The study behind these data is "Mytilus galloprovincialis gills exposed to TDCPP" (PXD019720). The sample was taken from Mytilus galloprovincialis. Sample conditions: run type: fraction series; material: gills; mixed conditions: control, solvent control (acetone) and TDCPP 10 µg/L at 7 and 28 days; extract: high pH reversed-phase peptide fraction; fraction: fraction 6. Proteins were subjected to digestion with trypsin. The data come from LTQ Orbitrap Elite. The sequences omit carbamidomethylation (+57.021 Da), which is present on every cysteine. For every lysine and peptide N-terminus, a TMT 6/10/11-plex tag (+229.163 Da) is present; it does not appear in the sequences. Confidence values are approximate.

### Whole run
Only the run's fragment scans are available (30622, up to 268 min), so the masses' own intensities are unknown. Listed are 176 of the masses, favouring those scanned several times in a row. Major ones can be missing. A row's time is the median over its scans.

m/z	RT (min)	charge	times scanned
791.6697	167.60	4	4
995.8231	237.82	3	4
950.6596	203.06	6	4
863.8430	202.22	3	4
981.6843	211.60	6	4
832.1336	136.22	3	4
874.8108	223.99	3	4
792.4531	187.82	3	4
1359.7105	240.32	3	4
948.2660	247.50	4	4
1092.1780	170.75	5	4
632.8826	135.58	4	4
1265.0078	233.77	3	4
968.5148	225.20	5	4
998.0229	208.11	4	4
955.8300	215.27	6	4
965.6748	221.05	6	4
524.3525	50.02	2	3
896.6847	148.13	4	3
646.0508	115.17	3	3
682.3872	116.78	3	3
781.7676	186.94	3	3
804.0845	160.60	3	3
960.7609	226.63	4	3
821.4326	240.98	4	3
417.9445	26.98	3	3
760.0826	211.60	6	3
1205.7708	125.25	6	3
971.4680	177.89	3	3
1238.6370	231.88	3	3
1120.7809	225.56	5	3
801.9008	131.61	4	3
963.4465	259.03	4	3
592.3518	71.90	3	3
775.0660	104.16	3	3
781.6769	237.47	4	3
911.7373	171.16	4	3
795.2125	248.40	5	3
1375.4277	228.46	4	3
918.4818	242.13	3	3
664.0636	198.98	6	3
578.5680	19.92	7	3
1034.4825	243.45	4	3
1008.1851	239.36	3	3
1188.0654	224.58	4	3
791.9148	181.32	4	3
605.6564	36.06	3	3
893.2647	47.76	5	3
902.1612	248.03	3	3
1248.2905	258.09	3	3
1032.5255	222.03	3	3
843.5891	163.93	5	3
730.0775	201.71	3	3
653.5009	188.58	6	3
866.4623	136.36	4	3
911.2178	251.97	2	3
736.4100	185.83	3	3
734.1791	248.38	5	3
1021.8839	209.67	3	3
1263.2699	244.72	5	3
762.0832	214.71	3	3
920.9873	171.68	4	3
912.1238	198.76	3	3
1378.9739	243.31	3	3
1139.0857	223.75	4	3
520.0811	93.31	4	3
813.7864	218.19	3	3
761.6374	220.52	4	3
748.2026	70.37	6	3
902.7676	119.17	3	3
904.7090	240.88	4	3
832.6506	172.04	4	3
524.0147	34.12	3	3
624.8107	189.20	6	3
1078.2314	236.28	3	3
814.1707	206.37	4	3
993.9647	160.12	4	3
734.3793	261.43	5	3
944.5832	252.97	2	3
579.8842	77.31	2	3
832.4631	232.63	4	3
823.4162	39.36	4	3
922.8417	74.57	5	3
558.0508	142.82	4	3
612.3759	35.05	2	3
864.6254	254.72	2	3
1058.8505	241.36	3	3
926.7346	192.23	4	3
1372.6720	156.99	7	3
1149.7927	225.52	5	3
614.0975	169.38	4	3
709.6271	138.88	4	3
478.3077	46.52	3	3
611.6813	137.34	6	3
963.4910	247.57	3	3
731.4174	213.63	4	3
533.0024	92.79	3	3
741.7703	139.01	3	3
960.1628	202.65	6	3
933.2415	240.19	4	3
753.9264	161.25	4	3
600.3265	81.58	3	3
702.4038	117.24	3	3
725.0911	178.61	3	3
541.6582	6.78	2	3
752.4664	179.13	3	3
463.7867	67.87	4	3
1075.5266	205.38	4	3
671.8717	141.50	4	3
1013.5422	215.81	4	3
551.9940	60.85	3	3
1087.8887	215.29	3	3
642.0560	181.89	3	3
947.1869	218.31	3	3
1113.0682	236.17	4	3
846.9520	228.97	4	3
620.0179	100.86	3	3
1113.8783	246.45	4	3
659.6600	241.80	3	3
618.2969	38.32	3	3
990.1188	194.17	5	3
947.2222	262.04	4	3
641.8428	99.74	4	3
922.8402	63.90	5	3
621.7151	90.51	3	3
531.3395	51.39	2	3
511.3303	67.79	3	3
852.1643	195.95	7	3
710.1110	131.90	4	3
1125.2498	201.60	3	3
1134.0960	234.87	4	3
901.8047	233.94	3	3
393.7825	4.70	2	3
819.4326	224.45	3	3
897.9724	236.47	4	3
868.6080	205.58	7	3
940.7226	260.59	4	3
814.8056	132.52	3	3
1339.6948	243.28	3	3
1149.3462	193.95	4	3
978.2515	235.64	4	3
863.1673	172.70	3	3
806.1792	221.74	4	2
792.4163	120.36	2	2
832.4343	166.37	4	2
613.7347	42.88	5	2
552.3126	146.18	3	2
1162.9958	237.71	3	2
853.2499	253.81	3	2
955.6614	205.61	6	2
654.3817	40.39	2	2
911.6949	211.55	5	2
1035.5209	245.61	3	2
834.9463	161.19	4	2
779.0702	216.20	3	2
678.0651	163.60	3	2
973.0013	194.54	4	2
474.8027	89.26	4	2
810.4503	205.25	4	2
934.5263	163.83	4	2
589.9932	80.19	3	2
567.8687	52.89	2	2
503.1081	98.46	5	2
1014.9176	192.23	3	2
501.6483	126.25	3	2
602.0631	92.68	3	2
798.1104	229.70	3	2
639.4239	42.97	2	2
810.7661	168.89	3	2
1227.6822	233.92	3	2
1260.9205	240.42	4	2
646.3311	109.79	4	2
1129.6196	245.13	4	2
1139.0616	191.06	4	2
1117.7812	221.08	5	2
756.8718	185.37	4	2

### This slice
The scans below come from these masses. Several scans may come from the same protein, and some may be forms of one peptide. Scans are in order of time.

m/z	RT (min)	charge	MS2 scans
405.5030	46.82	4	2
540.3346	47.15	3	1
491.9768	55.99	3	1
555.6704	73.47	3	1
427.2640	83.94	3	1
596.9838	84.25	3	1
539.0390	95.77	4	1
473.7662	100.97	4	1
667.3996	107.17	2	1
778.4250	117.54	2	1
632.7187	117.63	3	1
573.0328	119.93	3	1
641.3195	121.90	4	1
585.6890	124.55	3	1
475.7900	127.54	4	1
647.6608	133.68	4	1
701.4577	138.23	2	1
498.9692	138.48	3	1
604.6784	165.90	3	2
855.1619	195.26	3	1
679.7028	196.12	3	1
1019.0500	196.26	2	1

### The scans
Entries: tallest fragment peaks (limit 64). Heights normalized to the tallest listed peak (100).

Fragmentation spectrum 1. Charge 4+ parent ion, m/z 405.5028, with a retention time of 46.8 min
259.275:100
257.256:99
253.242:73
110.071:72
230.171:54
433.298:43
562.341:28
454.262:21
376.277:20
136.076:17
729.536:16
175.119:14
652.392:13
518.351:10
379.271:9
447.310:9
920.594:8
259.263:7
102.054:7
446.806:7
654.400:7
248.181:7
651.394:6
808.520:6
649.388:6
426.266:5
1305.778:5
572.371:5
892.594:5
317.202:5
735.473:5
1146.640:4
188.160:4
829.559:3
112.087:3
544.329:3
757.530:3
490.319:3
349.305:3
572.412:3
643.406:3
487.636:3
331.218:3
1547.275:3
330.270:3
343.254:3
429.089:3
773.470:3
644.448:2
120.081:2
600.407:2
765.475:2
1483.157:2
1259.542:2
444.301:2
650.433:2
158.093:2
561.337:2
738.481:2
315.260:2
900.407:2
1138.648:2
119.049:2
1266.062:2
Possible sequences:
  KGIYHEGK [0.99]
Protein: protein-glutamine gamma-glutamyltransferase (MGAL_10B019005, A0A8B6HHP6)
Peak identities:
- 376.277: y1
- 433.298: y2
- 562.341: y3
- 644.448: b2
- 757.530: b3
- 379.271: b3 2+
- 920.594: b4
- 544.329: y3-H2O
- 729.536: a3
- 102.054: imm. E
- 110.071: imm. H
- 136.076: imm. Y
- 230.171: intact tag

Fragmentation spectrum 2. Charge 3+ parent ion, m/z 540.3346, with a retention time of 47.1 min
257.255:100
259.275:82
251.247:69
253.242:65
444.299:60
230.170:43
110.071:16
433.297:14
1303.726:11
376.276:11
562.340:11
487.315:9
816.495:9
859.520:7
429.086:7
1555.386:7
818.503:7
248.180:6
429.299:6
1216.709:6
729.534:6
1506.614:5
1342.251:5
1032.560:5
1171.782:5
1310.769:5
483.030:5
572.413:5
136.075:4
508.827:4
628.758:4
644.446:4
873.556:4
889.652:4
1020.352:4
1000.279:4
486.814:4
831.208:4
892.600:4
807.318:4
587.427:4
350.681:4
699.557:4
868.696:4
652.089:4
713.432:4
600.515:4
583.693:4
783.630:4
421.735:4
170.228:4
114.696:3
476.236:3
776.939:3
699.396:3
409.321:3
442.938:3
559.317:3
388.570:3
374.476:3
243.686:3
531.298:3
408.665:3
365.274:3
The same neutral mass as scan 1, in a different charge state and at about the same time. Recurring here: scan 1's b2, y1, y2 and y3.
Possible sequences:
  KGIYHEGK [0.90]
Protein: protein-glutamine gamma-glutamyltransferase (MGAL_10B019005, A0A8B6HHP6)
Peak identities:
- 376.276: y1
- 433.297: y2
- 562.340: y3
- 699.396: y4
- 1032.560: y7
- 587.427: b1
- 644.446: b2
- 729.534: a3
- 110.071: imm. H
- 136.075: imm. Y
- 230.170: intact tag

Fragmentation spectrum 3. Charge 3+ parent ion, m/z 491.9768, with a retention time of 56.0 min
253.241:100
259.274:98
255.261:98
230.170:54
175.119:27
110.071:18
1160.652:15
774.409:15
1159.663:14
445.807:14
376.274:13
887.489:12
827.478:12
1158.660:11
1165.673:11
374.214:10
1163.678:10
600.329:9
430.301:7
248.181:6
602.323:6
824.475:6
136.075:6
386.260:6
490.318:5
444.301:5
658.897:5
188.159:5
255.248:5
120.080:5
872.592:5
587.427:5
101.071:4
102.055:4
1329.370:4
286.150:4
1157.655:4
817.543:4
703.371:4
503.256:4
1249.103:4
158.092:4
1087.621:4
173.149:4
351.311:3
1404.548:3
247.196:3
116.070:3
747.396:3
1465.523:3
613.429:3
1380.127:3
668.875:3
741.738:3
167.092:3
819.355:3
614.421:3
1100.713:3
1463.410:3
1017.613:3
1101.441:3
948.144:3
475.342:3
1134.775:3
Possible sequences:
  KIATVEAQR [0.90]
Protein: Dynein regulatory complex protein 10 (MGAL_10B024129, A0A8B6FYM7)
Peak identities:
- 175.119: y1
- 374.214: y3
- 503.256: y4
- 602.323: y5
- 703.371: y6
- 774.409: y7
- 887.489: y8
- 587.427: b1
- 872.592: b4
- 1100.713: b6
- 158.092: y1-NH3
- 286.150: y2-NH3
- 101.071: imm. Q
- 102.055: imm. E
- 230.170: intact tag

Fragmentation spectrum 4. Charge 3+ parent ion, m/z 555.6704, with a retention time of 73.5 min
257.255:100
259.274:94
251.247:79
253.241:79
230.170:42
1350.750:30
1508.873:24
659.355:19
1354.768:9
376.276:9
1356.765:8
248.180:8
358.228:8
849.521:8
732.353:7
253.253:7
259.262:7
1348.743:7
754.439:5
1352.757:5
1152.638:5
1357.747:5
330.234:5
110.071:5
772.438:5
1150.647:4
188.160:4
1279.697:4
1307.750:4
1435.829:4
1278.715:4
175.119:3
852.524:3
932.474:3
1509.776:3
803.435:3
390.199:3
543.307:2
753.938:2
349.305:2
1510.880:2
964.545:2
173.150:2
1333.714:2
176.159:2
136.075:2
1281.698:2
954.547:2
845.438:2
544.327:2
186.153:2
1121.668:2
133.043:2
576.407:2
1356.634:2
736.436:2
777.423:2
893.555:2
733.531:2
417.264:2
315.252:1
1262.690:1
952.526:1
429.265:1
Possible sequences:
  QSVDLCKK [0.90]
Protein: Clathrin heavy chain (MGAL_10B026917, A0A8B6GYC9)
Peak identities:
- 376.276: y1
- 733.531: y2
- 893.555: y3
- 1121.668: y5
- 358.228: b1
- 544.327: b3
- 659.355: b4
- 772.438: b5
- 932.474: b6
- 330.234: a1
- 417.264: a2
- 133.043: imm. C(cam)
- 230.170: intact tag

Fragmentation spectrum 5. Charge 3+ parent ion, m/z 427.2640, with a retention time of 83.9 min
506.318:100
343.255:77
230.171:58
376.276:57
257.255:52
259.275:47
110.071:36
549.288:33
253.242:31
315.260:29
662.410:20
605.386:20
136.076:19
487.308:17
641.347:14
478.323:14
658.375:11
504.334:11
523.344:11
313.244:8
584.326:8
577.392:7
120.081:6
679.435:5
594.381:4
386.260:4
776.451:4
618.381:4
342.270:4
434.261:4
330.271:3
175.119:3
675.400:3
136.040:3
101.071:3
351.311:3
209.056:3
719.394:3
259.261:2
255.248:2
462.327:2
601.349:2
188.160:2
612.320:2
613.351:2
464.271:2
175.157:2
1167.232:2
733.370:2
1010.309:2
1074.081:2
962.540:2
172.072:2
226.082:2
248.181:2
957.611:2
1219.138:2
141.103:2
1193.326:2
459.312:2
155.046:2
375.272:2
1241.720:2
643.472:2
Possible sequences:
  IYVGNQK [0.99]
Protein: protein-glutamine gamma-glutamyltransferase (MGAL_10B019005, A0A8B6HHP6)
Peak identities:
- 376.276: y1
- 504.334: y2
- 618.381: y3
- 675.400: y4
- 343.255: b1
- 506.318: b2
- 605.386: b3
- 662.410: b4
- 776.451: b5
- 487.308: y2-NH3
- 601.349: y3-NH3
- 658.375: y4-NH3
- 315.260: a1
- 478.323: a2
- 577.392: a3
- 172.072: int GN
- 101.071: imm. Q
- 136.076: imm. Y
- 230.171: intact tag

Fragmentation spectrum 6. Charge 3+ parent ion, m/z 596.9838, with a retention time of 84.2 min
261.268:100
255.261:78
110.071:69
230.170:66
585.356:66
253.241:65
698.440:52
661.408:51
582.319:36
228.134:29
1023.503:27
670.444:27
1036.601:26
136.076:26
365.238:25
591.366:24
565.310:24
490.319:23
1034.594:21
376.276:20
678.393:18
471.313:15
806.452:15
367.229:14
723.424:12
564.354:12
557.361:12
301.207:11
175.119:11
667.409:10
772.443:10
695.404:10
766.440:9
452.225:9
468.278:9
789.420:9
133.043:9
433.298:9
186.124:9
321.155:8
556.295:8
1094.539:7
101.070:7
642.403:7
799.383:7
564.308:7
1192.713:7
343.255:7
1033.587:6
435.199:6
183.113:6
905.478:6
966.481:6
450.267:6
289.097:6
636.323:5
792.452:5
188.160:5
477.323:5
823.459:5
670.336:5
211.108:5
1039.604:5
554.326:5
Possible sequences:
  HTNLAGCQIINYR [0.99]
Protein: Clathrin heavy chain (MGAL_10B026917, A0A8B6GYC9)
Peak identities:
- 175.119: y1
- 452.225: y3
- 565.310: y4
- 678.393: y5
- 806.452: y6
- 966.481: y7
- 1023.503: y8
- 1094.539: y9
- 367.229: b1
- 468.278: b2
- 582.319: b3
- 695.404: b4
- 766.440: b5
- 823.459: b6
- 321.155: y2-NH3
- 435.199: y3-NH3
- 789.420: y6-NH3
- 450.267: b2-H2O
- 564.308: b3-H2O
- 554.326: a3
- 667.409: a4
- 289.097: int AGC
- 101.070: imm. Q
- 110.071: imm. H
- 133.043: imm. C(cam)
- 136.076: imm. Y
- 230.170: intact tag
Apparently also in the isolation window: AIGNIHYQPSTK, charge 3, m/z 596.35; its peaks: y1 376.276, b3 471.313, y2 477.323, y3 564.354, b4 585.356, y4 661.408, b5 698.440

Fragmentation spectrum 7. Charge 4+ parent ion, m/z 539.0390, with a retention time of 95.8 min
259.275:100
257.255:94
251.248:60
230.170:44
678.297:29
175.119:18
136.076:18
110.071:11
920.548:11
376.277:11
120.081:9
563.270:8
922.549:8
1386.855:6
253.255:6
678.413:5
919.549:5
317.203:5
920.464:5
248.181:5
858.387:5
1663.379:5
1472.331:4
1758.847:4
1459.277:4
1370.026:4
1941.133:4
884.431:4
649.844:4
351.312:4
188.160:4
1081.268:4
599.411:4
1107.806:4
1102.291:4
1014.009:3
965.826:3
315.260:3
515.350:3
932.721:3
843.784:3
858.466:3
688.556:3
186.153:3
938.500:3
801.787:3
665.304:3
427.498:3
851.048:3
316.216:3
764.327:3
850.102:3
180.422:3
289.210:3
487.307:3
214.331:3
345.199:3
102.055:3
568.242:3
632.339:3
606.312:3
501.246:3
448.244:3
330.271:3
Possible sequences:
  SMDDYKEMYKR [0.85]
  anything else [0.15]
Protein: acetate--CoA ligase (MGAL_10B092224B, A0A8B6DFQ1)
Peak identities:
- 175.119: y1
- 317.203: b1
- 448.244: b2
- 563.270: b3
- 678.297: b4
- 515.350: y2-NH3
- 678.413: y3-NH3
- 938.500: y5-NH3
- 289.210: a1
- 102.055: imm. E
- 136.076: imm. Y
- 230.170: intact tag

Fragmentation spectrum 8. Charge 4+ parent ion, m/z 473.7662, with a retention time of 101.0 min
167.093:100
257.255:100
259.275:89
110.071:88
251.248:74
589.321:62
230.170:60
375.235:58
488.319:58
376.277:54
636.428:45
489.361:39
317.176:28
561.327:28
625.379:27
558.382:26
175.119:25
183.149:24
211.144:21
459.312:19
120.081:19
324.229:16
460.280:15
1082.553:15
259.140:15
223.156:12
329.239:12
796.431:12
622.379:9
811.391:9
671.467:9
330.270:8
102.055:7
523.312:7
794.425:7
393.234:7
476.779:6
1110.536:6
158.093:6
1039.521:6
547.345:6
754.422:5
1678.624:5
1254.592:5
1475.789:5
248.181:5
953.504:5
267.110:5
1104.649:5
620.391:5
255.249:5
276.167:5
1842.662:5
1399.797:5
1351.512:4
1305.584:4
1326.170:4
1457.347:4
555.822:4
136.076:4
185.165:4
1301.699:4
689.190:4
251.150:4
Possible sequences:
  YSKDWEHIVTR [0.99]
Protein: Isoleucine--tRNA ligase, cytoplasmic (MGAL_10B019699, A0A8B6DZ60)
Peak identities:
- 175.119: y1
- 276.167: y2
- 375.235: y3
- 488.319: y4
- 625.379: y5
- 754.422: y6
- 393.234: b1
- 476.779: b4 2+
- 158.093: y1-NH3
- 259.140: y2-NH3
- 102.055: imm. E
- 110.071: imm. H
- 136.076: imm. Y
- 230.170: intact tag

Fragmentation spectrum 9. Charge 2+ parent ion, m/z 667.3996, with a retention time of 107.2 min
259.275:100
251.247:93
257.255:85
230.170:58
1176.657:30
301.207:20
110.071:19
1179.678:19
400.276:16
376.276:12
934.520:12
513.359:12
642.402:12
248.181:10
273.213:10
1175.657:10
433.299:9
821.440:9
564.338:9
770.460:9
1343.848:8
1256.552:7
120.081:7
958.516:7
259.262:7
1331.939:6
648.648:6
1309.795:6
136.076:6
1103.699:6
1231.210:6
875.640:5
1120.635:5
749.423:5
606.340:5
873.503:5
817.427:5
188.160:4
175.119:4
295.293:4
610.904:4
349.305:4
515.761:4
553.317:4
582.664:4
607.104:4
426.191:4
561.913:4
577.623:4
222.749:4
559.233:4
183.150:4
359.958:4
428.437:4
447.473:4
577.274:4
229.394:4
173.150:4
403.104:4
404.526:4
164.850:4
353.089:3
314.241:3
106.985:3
Possible sequences:
  AVLEQMGK [0.99]
Protein: Uncharacterized protein (MGAL_10B053203, A0A8B6FKL3)
Peak identities:
- 376.276: y1
- 433.299: y2
- 564.338: y3
- 821.440: y5
- 934.520: y6
- 301.207: b1
- 400.276: b2
- 513.359: b3
- 642.402: b4
- 770.460: b5
- 958.516: b7
- 273.213: a1
- 230.170: intact tag

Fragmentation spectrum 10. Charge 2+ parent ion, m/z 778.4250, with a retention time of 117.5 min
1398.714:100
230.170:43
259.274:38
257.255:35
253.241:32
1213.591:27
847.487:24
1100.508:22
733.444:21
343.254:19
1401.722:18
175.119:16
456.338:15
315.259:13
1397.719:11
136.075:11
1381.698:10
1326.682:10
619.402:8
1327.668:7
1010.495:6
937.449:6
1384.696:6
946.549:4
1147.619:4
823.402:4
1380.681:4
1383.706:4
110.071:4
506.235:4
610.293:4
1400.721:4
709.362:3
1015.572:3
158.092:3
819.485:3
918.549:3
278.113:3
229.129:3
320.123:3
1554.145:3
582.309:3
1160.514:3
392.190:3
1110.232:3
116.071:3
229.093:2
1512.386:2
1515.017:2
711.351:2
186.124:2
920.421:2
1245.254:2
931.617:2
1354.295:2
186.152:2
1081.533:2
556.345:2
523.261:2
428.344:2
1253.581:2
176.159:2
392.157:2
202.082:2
Possible sequences:
  LLYNNVSNYAR [0.99]
Protein: Clathrin heavy chain (MGAL_10B026917, A0A8B6GYC9)
Peak identities:
- 175.119: y1
- 523.261: y4
- 610.293: y5
- 709.362: y6
- 823.402: y7
- 937.449: y8
- 1100.508: y9
- 1213.591: y10
- 343.254: b1
- 456.338: b2
- 619.402: b3
- 733.444: b4
- 847.487: b5
- 946.549: b6
- 1147.619: b8
- 158.092: y1-NH3
- 229.129: y2-NH3
- 392.190: y3-NH3
- 506.235: y4-NH3
- 920.421: y8-NH3
- 1015.572: b7-H2O
- 315.259: a1
- 428.344: a2
- 819.485: a5
- 392.157: int YNN
- 136.075: imm. Y
- 230.170: intact tag

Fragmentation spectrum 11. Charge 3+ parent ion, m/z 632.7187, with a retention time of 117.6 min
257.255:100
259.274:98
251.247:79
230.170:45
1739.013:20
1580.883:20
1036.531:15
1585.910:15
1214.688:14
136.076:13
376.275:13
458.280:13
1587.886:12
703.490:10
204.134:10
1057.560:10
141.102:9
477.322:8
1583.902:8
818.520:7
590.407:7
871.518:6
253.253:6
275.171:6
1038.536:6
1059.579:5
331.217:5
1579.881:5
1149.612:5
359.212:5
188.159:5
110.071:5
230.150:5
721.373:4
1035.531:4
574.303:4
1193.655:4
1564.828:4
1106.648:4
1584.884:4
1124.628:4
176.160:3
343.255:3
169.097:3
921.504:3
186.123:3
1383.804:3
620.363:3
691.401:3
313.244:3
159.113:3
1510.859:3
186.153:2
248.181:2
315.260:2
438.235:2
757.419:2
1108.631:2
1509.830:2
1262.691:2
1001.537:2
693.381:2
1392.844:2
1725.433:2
Possible sequences:
  ESQFKDIITK [0.90]
Protein: Clathrin heavy chain (MGAL_10B026917, A0A8B6GYC9)
Peak identities:
- 376.275: y1
- 477.322: y2
- 590.407: y3
- 703.490: y4
- 818.520: y5
- 359.212: b1
- 574.303: b3
- 721.373: b4
- 1193.655: b6
- 331.217: a1
- 230.170: intact tag

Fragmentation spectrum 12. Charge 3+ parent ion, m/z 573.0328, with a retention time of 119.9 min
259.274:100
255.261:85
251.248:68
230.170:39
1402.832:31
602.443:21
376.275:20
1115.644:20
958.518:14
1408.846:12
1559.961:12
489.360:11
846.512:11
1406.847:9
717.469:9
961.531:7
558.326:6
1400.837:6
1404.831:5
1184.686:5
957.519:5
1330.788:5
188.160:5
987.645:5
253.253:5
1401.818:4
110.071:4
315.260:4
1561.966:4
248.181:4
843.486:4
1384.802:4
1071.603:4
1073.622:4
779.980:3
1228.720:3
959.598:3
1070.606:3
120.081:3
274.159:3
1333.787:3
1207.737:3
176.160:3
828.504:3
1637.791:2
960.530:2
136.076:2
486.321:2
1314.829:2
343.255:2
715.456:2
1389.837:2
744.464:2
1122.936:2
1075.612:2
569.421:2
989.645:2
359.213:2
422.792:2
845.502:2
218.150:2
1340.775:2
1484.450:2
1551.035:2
Possible sequences:
  GKNLEDLIK [0.99]
Protein: Large ribosomal subunit protein P2 (p2, B6ZCB1)
Peak identities:
- 376.275: y1
- 489.360: y2
- 602.443: y3
- 717.469: y4
- 846.512: y5
- 959.598: y6
- 1115.644: b6
- 558.326: b6 2+
- 1228.720: b7
- 828.504: y5-H2O
- 230.170: intact tag

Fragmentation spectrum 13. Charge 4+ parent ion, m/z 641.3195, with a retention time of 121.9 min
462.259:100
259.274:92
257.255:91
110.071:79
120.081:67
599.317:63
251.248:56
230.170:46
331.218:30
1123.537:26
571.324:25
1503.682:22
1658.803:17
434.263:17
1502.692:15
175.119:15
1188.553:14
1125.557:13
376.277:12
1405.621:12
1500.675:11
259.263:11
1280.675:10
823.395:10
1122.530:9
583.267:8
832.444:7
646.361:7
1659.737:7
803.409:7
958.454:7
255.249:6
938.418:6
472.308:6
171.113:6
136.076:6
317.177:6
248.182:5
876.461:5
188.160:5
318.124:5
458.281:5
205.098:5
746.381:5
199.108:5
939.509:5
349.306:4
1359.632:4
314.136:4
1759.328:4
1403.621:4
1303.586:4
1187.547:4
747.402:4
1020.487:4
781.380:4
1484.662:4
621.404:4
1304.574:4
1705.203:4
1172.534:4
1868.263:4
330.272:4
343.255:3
Possible sequences:
  TMHFGTPTDFEKECFTR [0.99]
Protein: Xaa-Pro aminopeptidase (MGAL_10B073646, A0A8B6FBV0)
Peak identities:
- 175.119: y1
- 583.267: y4
- 781.380: y10 2+
- 1658.803: y11
- 331.218: b1
- 462.259: b2
- 599.317: b3
- 746.381: b4
- 803.409: b5
- 434.263: a2
- 571.324: a3
- 171.113: int TP-CO
- 199.108: int TP
- 205.098: int FG
- 314.136: int PTD
- 110.071: imm. H
- 120.081: imm. F
- 230.170: intact tag

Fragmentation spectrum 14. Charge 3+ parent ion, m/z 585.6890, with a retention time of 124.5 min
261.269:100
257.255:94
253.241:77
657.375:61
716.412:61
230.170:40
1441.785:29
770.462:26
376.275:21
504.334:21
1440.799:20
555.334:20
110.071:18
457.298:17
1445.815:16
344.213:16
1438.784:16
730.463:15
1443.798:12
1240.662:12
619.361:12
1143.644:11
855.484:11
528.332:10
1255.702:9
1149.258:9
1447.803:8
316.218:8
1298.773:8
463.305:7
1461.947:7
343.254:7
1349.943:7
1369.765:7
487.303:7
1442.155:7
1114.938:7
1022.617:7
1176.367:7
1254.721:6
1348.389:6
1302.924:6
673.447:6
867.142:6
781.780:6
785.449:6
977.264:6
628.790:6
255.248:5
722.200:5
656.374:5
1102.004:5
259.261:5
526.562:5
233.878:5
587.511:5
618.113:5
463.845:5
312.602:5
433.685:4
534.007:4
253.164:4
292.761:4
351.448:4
Possible sequences:
  NIAELLRPDQK [0.99]
Protein: NAD-dependent epimerase/dehydratase domain-containing protein (MGAL_10B047431, A0A8B6CYG5)
Peak identities:
- 376.275: y1
- 504.334: y2
- 619.361: y3
- 716.412: y4
- 1298.773: y9
- 344.213: b1
- 457.298: b2
- 528.332: b3
- 657.375: b4
- 770.462: b5
- 487.303: y2-NH3
- 855.484: y5-NH3
- 1022.617: b7-NH3
- 316.218: a1
- 230.170: intact tag

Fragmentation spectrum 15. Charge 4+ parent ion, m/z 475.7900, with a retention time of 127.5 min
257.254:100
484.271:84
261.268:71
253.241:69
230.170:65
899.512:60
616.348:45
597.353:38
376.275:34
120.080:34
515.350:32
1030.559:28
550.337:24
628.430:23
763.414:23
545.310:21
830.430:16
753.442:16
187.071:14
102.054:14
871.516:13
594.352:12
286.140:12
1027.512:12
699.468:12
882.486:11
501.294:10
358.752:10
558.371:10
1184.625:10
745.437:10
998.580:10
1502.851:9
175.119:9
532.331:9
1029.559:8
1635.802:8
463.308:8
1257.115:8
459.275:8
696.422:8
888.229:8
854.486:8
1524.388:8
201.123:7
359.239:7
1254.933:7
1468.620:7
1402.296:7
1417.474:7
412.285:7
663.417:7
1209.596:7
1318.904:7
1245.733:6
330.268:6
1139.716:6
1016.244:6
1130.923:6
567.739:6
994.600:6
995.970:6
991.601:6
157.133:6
Possible sequences:
  RDIVGEVADAIRK [0.99]
Protein: alpha-L-fucosidase (MGAL_10B060485, A0A8B6HR56)
Peak identities:
- 376.275: y1
- 358.752: y4 2+
- 594.352: y9 2+
- 501.294: b2
- 899.512: b6
- 998.580: b7
- 515.350: y2-NH3
- 628.430: y3-NH3
- 699.468: y4-NH3
- 484.271: b2-NH3
- 597.353: b3-NH3
- 696.422: b4-NH3
- 753.442: b5-NH3
- 882.486: b6-NH3
- 871.516: a6
- 286.140: int VGE
- 102.054: imm. E
- 230.170: intact tag

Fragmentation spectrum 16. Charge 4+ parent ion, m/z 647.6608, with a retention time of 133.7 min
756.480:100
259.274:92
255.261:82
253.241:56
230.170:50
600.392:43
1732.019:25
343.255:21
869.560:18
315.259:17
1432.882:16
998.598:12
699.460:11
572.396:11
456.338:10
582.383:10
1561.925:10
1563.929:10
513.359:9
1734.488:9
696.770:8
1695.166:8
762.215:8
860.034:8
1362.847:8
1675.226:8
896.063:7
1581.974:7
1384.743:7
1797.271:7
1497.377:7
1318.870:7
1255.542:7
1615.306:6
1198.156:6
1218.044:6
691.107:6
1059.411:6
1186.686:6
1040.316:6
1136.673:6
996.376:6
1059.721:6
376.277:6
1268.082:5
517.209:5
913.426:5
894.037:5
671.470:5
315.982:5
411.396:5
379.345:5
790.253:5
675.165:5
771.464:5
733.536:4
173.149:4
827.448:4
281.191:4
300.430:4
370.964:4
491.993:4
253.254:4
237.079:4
Possible sequences:
  IIGSVGIEAEADKIKK [0.99]
Protein: Large ribosomal subunit protein P2 (p2, B6ZCB1)
Peak identities:
- 376.277: y1
- 733.536: y2
- 860.034: y9 2+
- 343.255: b1
- 456.338: b2
- 513.359: b3
- 600.392: b4
- 699.460: b5
- 756.480: b6
- 869.560: b7
- 998.598: b8
- 1384.743: b12
- 582.383: b4-H2O
- 315.259: a1
- 572.396: a4
- 230.170: intact tag

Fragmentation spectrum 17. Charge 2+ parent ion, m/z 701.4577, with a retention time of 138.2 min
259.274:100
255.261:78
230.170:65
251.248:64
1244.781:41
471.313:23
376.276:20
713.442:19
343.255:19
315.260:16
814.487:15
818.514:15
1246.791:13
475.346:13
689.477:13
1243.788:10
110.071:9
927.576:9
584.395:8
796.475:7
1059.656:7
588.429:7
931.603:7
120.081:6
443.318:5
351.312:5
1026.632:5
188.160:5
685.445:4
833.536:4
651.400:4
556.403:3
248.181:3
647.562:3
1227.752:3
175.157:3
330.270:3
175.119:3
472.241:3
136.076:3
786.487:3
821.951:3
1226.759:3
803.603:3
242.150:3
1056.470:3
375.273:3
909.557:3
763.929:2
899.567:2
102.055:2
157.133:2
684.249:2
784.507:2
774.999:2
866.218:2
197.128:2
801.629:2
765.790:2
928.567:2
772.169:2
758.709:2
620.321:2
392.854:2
Possible sequences:
  LQIETIVK [0.99]
Protein: protein-glutamine gamma-glutamyltransferase (MGAL_10B019005, A0A8B6HHP6)
Peak identities:
- 376.276: y1
- 475.346: y2
- 588.429: y3
- 689.477: y4
- 818.514: y5
- 931.603: y6
- 1059.656: y7
- 343.255: b1
- 471.313: b2
- 584.395: b3
- 713.442: b4
- 814.487: b5
- 927.576: b6
- 1026.632: b7
- 796.475: b5-H2O
- 909.557: b6-H2O
- 315.260: a1
- 443.318: a2
- 556.403: a3
- 685.445: a4
- 472.241: int QIET
- 102.055: imm. E
- 230.170: intact tag

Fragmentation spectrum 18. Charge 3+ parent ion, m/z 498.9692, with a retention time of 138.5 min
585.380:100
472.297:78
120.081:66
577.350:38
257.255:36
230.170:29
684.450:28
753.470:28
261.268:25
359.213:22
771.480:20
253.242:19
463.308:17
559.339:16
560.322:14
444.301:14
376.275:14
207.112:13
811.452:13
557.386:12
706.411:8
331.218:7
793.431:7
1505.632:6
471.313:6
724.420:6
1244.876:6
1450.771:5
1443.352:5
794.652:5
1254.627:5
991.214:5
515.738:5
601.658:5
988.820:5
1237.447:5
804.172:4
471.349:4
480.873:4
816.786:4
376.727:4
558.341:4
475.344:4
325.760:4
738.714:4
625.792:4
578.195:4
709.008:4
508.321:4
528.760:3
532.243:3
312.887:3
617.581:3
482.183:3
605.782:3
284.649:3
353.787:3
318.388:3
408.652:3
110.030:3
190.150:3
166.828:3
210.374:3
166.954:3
Possible sequences:
  ELIVSFNSK [0.99]
Protein: protein-glutamine gamma-glutamyltransferase (MGAL_10B019005, A0A8B6HHP6)
Peak identities:
- 376.275: y1
- 463.308: y2
- 577.350: y3
- 724.420: y4
- 811.452: y5
- 359.213: b1
- 472.297: b2
- 585.380: b3
- 684.450: b4
- 771.480: b5
- 559.339: y3-H2O
- 560.322: y3-NH3
- 706.411: y4-H2O
- 753.470: b5-H2O
- 331.218: a1
- 444.301: a2
- 557.386: a3
- 120.081: imm. F
- 230.170: intact tag

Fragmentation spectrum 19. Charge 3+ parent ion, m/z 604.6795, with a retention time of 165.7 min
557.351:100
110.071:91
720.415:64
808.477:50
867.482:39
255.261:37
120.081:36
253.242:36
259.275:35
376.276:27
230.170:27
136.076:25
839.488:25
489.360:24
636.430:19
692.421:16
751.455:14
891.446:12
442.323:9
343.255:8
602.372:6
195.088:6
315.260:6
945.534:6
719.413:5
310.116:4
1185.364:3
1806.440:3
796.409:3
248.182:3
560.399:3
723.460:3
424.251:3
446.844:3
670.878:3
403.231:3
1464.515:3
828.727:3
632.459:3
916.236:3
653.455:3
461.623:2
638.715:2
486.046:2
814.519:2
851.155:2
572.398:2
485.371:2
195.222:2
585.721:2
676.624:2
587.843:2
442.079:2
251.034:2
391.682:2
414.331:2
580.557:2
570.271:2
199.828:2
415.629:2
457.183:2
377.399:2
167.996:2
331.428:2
Possible sequences:
  LVDYFHGDFLK [0.90]
Protein: EF-hand domain-containing protein (MGAL_10B057750, A0A8B6FD99)
Peak identities:
- 376.276: y1
- 489.360: y2
- 636.430: y3
- 751.455: y4
- 808.477: y5
- 945.534: y6
- 343.255: b1
- 442.323: b2
- 557.351: b3
- 720.415: b4
- 867.482: b5
- 315.260: a1
- 414.331: a2
- 692.421: a4
- 839.488: a5
- 195.088: int HG
- 310.116: int HGD
- 457.183: int FHGD
- 110.071: imm. H
- 120.081: imm. F
- 136.076: imm. Y
- 230.170: intact tag

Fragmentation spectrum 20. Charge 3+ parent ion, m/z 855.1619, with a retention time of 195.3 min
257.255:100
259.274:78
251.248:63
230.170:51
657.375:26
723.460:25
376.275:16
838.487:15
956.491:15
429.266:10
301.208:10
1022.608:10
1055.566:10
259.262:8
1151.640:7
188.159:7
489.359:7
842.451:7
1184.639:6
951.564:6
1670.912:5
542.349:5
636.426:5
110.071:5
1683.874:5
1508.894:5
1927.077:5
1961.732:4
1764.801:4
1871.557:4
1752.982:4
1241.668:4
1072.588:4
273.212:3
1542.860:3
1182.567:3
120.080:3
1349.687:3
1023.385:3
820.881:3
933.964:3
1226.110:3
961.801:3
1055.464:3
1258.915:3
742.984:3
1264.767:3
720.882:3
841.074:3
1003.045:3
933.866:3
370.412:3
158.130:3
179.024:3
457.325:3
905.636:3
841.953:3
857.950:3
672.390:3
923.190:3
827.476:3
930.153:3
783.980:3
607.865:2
Possible sequences:
  AQLDANNVKEAIDSFIK [0.99]
Protein: Clathrin heavy chain (MGAL_10B026917, A0A8B6GYC9)
Peak identities:
- 376.275: y1
- 489.359: y2
- 636.426: y3
- 723.460: y4
- 838.487: y5
- 951.564: y6
- 1022.608: y7
- 1151.640: y8
- 1508.894: y9
- 301.208: b1
- 429.266: b2
- 542.349: b3
- 657.375: b4
- 842.451: b6
- 956.491: b7
- 1055.566: b8
- 1003.045: y14-NH3 2+
- 273.212: a1
- 120.080: imm. F
- 230.170: intact tag

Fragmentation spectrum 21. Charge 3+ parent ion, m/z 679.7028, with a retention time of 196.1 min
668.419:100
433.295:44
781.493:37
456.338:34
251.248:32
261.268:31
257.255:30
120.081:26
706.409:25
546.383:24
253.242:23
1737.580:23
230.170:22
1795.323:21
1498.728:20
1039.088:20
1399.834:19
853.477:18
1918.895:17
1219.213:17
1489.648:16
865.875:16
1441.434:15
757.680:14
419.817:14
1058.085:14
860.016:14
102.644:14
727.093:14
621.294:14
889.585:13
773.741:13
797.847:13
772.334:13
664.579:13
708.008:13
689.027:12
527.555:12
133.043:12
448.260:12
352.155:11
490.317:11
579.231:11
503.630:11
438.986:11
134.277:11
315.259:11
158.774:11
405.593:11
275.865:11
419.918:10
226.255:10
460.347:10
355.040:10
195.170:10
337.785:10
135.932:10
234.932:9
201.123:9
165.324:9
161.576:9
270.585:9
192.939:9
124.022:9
Possible sequences:
  LLPDICQDFCLGK [0.99]
Protein: Uncharacterized protein (MGAL_10B022346, A0A8B6ETT5)
Peak identities:
- 433.295: y2
- 546.383: y3
- 706.409: y4
- 853.477: y5
- 456.338: b2
- 668.419: b4
- 781.493: b5
- 315.259: a1
- 120.081: imm. F
- 133.043: imm. C(cam)
- 230.170: intact tag

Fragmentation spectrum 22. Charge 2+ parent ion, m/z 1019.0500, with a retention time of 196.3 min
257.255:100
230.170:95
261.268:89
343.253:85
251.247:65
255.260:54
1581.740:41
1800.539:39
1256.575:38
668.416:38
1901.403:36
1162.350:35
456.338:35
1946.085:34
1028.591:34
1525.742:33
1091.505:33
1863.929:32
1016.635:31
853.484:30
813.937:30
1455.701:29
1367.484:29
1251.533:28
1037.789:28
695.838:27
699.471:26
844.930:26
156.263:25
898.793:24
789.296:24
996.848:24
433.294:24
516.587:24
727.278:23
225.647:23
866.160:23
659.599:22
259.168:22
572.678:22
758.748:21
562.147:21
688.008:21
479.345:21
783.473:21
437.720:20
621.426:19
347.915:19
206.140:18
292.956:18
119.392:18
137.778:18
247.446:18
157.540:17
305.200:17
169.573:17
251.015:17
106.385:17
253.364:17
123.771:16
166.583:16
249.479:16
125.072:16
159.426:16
The same neutral mass as scan 21, at another charge and at about the same time. Recurring here: scan 21's b2, b4, y2 and y5.
Possible sequences:
  LLPDICQDFCLGK [0.98]
Protein: Uncharacterized protein (MGAL_10B022346, A0A8B6ETT5)
Peak identities:
- 433.294: y2
- 853.484: y5
- 1256.575: y8
- 1581.740: y11
- 343.253: b1
- 456.338: b2
- 668.416: b4
- 230.170: intact tag

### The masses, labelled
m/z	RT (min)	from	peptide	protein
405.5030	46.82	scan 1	KGIYHEGK	protein-glutamine gamma-glutamyltransferase (A0A8B6HHP6)
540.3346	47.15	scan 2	KGIYHEGK	protein-glutamine gamma-glutamyltransferase (A0A8B6HHP6)
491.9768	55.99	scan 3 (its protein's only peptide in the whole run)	KIATVEAQR	Dynein regulatory complex protein 10 (A0A8B6FYM7) (rests on one peptide)
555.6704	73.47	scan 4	QSVDLCKK	Clathrin heavy chain (A0A8B6GYC9)
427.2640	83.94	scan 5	IYVGNQK	protein-glutamine gamma-glutamyltransferase (A0A8B6HHP6)
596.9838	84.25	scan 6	HTNLAGCQIINYR	Clathrin heavy chain (A0A8B6GYC9)
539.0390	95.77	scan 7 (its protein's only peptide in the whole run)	SMDDYKEMYKR	acetate--CoA ligase (A0A8B6DFQ1) (rests on one peptide)
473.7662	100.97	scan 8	YSKDWEHIVTR	Isoleucine--tRNA ligase, cytoplasmic (A0A8B6DZ60)
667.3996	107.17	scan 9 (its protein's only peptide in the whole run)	AVLEQMGK	Uncharacterized protein (A0A8B6FKL3) (rests on one peptide)
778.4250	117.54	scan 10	LLYNNVSNYAR	Clathrin heavy chain (A0A8B6GYC9)
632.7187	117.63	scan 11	ESQFKDIITK	Clathrin heavy chain (A0A8B6GYC9)
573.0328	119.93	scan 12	GKNLEDLIK	Large ribosomal subunit protein P2 (B6ZCB1)
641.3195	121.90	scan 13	TMHFGTPTDFEKECFTR	Xaa-Pro aminopeptidase (A0A8B6FBV0)
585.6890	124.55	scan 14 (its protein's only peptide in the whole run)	NIAELLRPDQK	NAD-dependent epimerase/dehydratase domain-containing protein (A0A8B6CYG5) (rests on one peptide)
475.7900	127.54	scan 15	RDIVGEVADAIRK	alpha-L-fucosidase (A0A8B6HR56)
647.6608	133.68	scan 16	IIGSVGIEAEADKIKK	Large ribosomal subunit protein P2 (B6ZCB1)
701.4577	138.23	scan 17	LQIETIVK	protein-glutamine gamma-glutamyltransferase (A0A8B6HHP6)
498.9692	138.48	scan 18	ELIVSFNSK	protein-glutamine gamma-glutamyltransferase (A0A8B6HHP6)
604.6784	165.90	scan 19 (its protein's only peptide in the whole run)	LVDYFHGDFLK	EF-hand domain-containing protein (A0A8B6FD99) (rests on one peptide)
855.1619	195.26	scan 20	AQLDANNVKEAIDSFIK	Clathrin heavy chain (A0A8B6GYC9)
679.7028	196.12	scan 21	LLPDICQDFCLGK	Uncharacterized protein (A0A8B6ETT5)
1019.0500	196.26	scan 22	LLPDICQDFCLGK	Uncharacterized protein (A0A8B6ETT5)

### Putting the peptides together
- Scans 1, 2, 5, 17 and 18: 4 peptides of protein-glutamine gamma-glutamyltransferase (MGAL_10B019005, A0A8B6HHP6). These scans cover residues 187-194, 242-248, 546-553 and 745-753 of its 768 residues.
- Scans 4, 6, 10, 11 and 20: 5 peptides of Clathrin heavy chain (MGAL_10B026917, A0A8B6GYC9). These scans cover residues 145-157, 1120-1136, 1222-1232, 1394-1403 and 1529-1536 of its 1681 residues.
- Scans 12 and 16: 2 peptides of Large ribosomal subunit protein P2 (p2, B6ZCB1). These scans cover residues 26-41 and 48-56 of its 112 residues.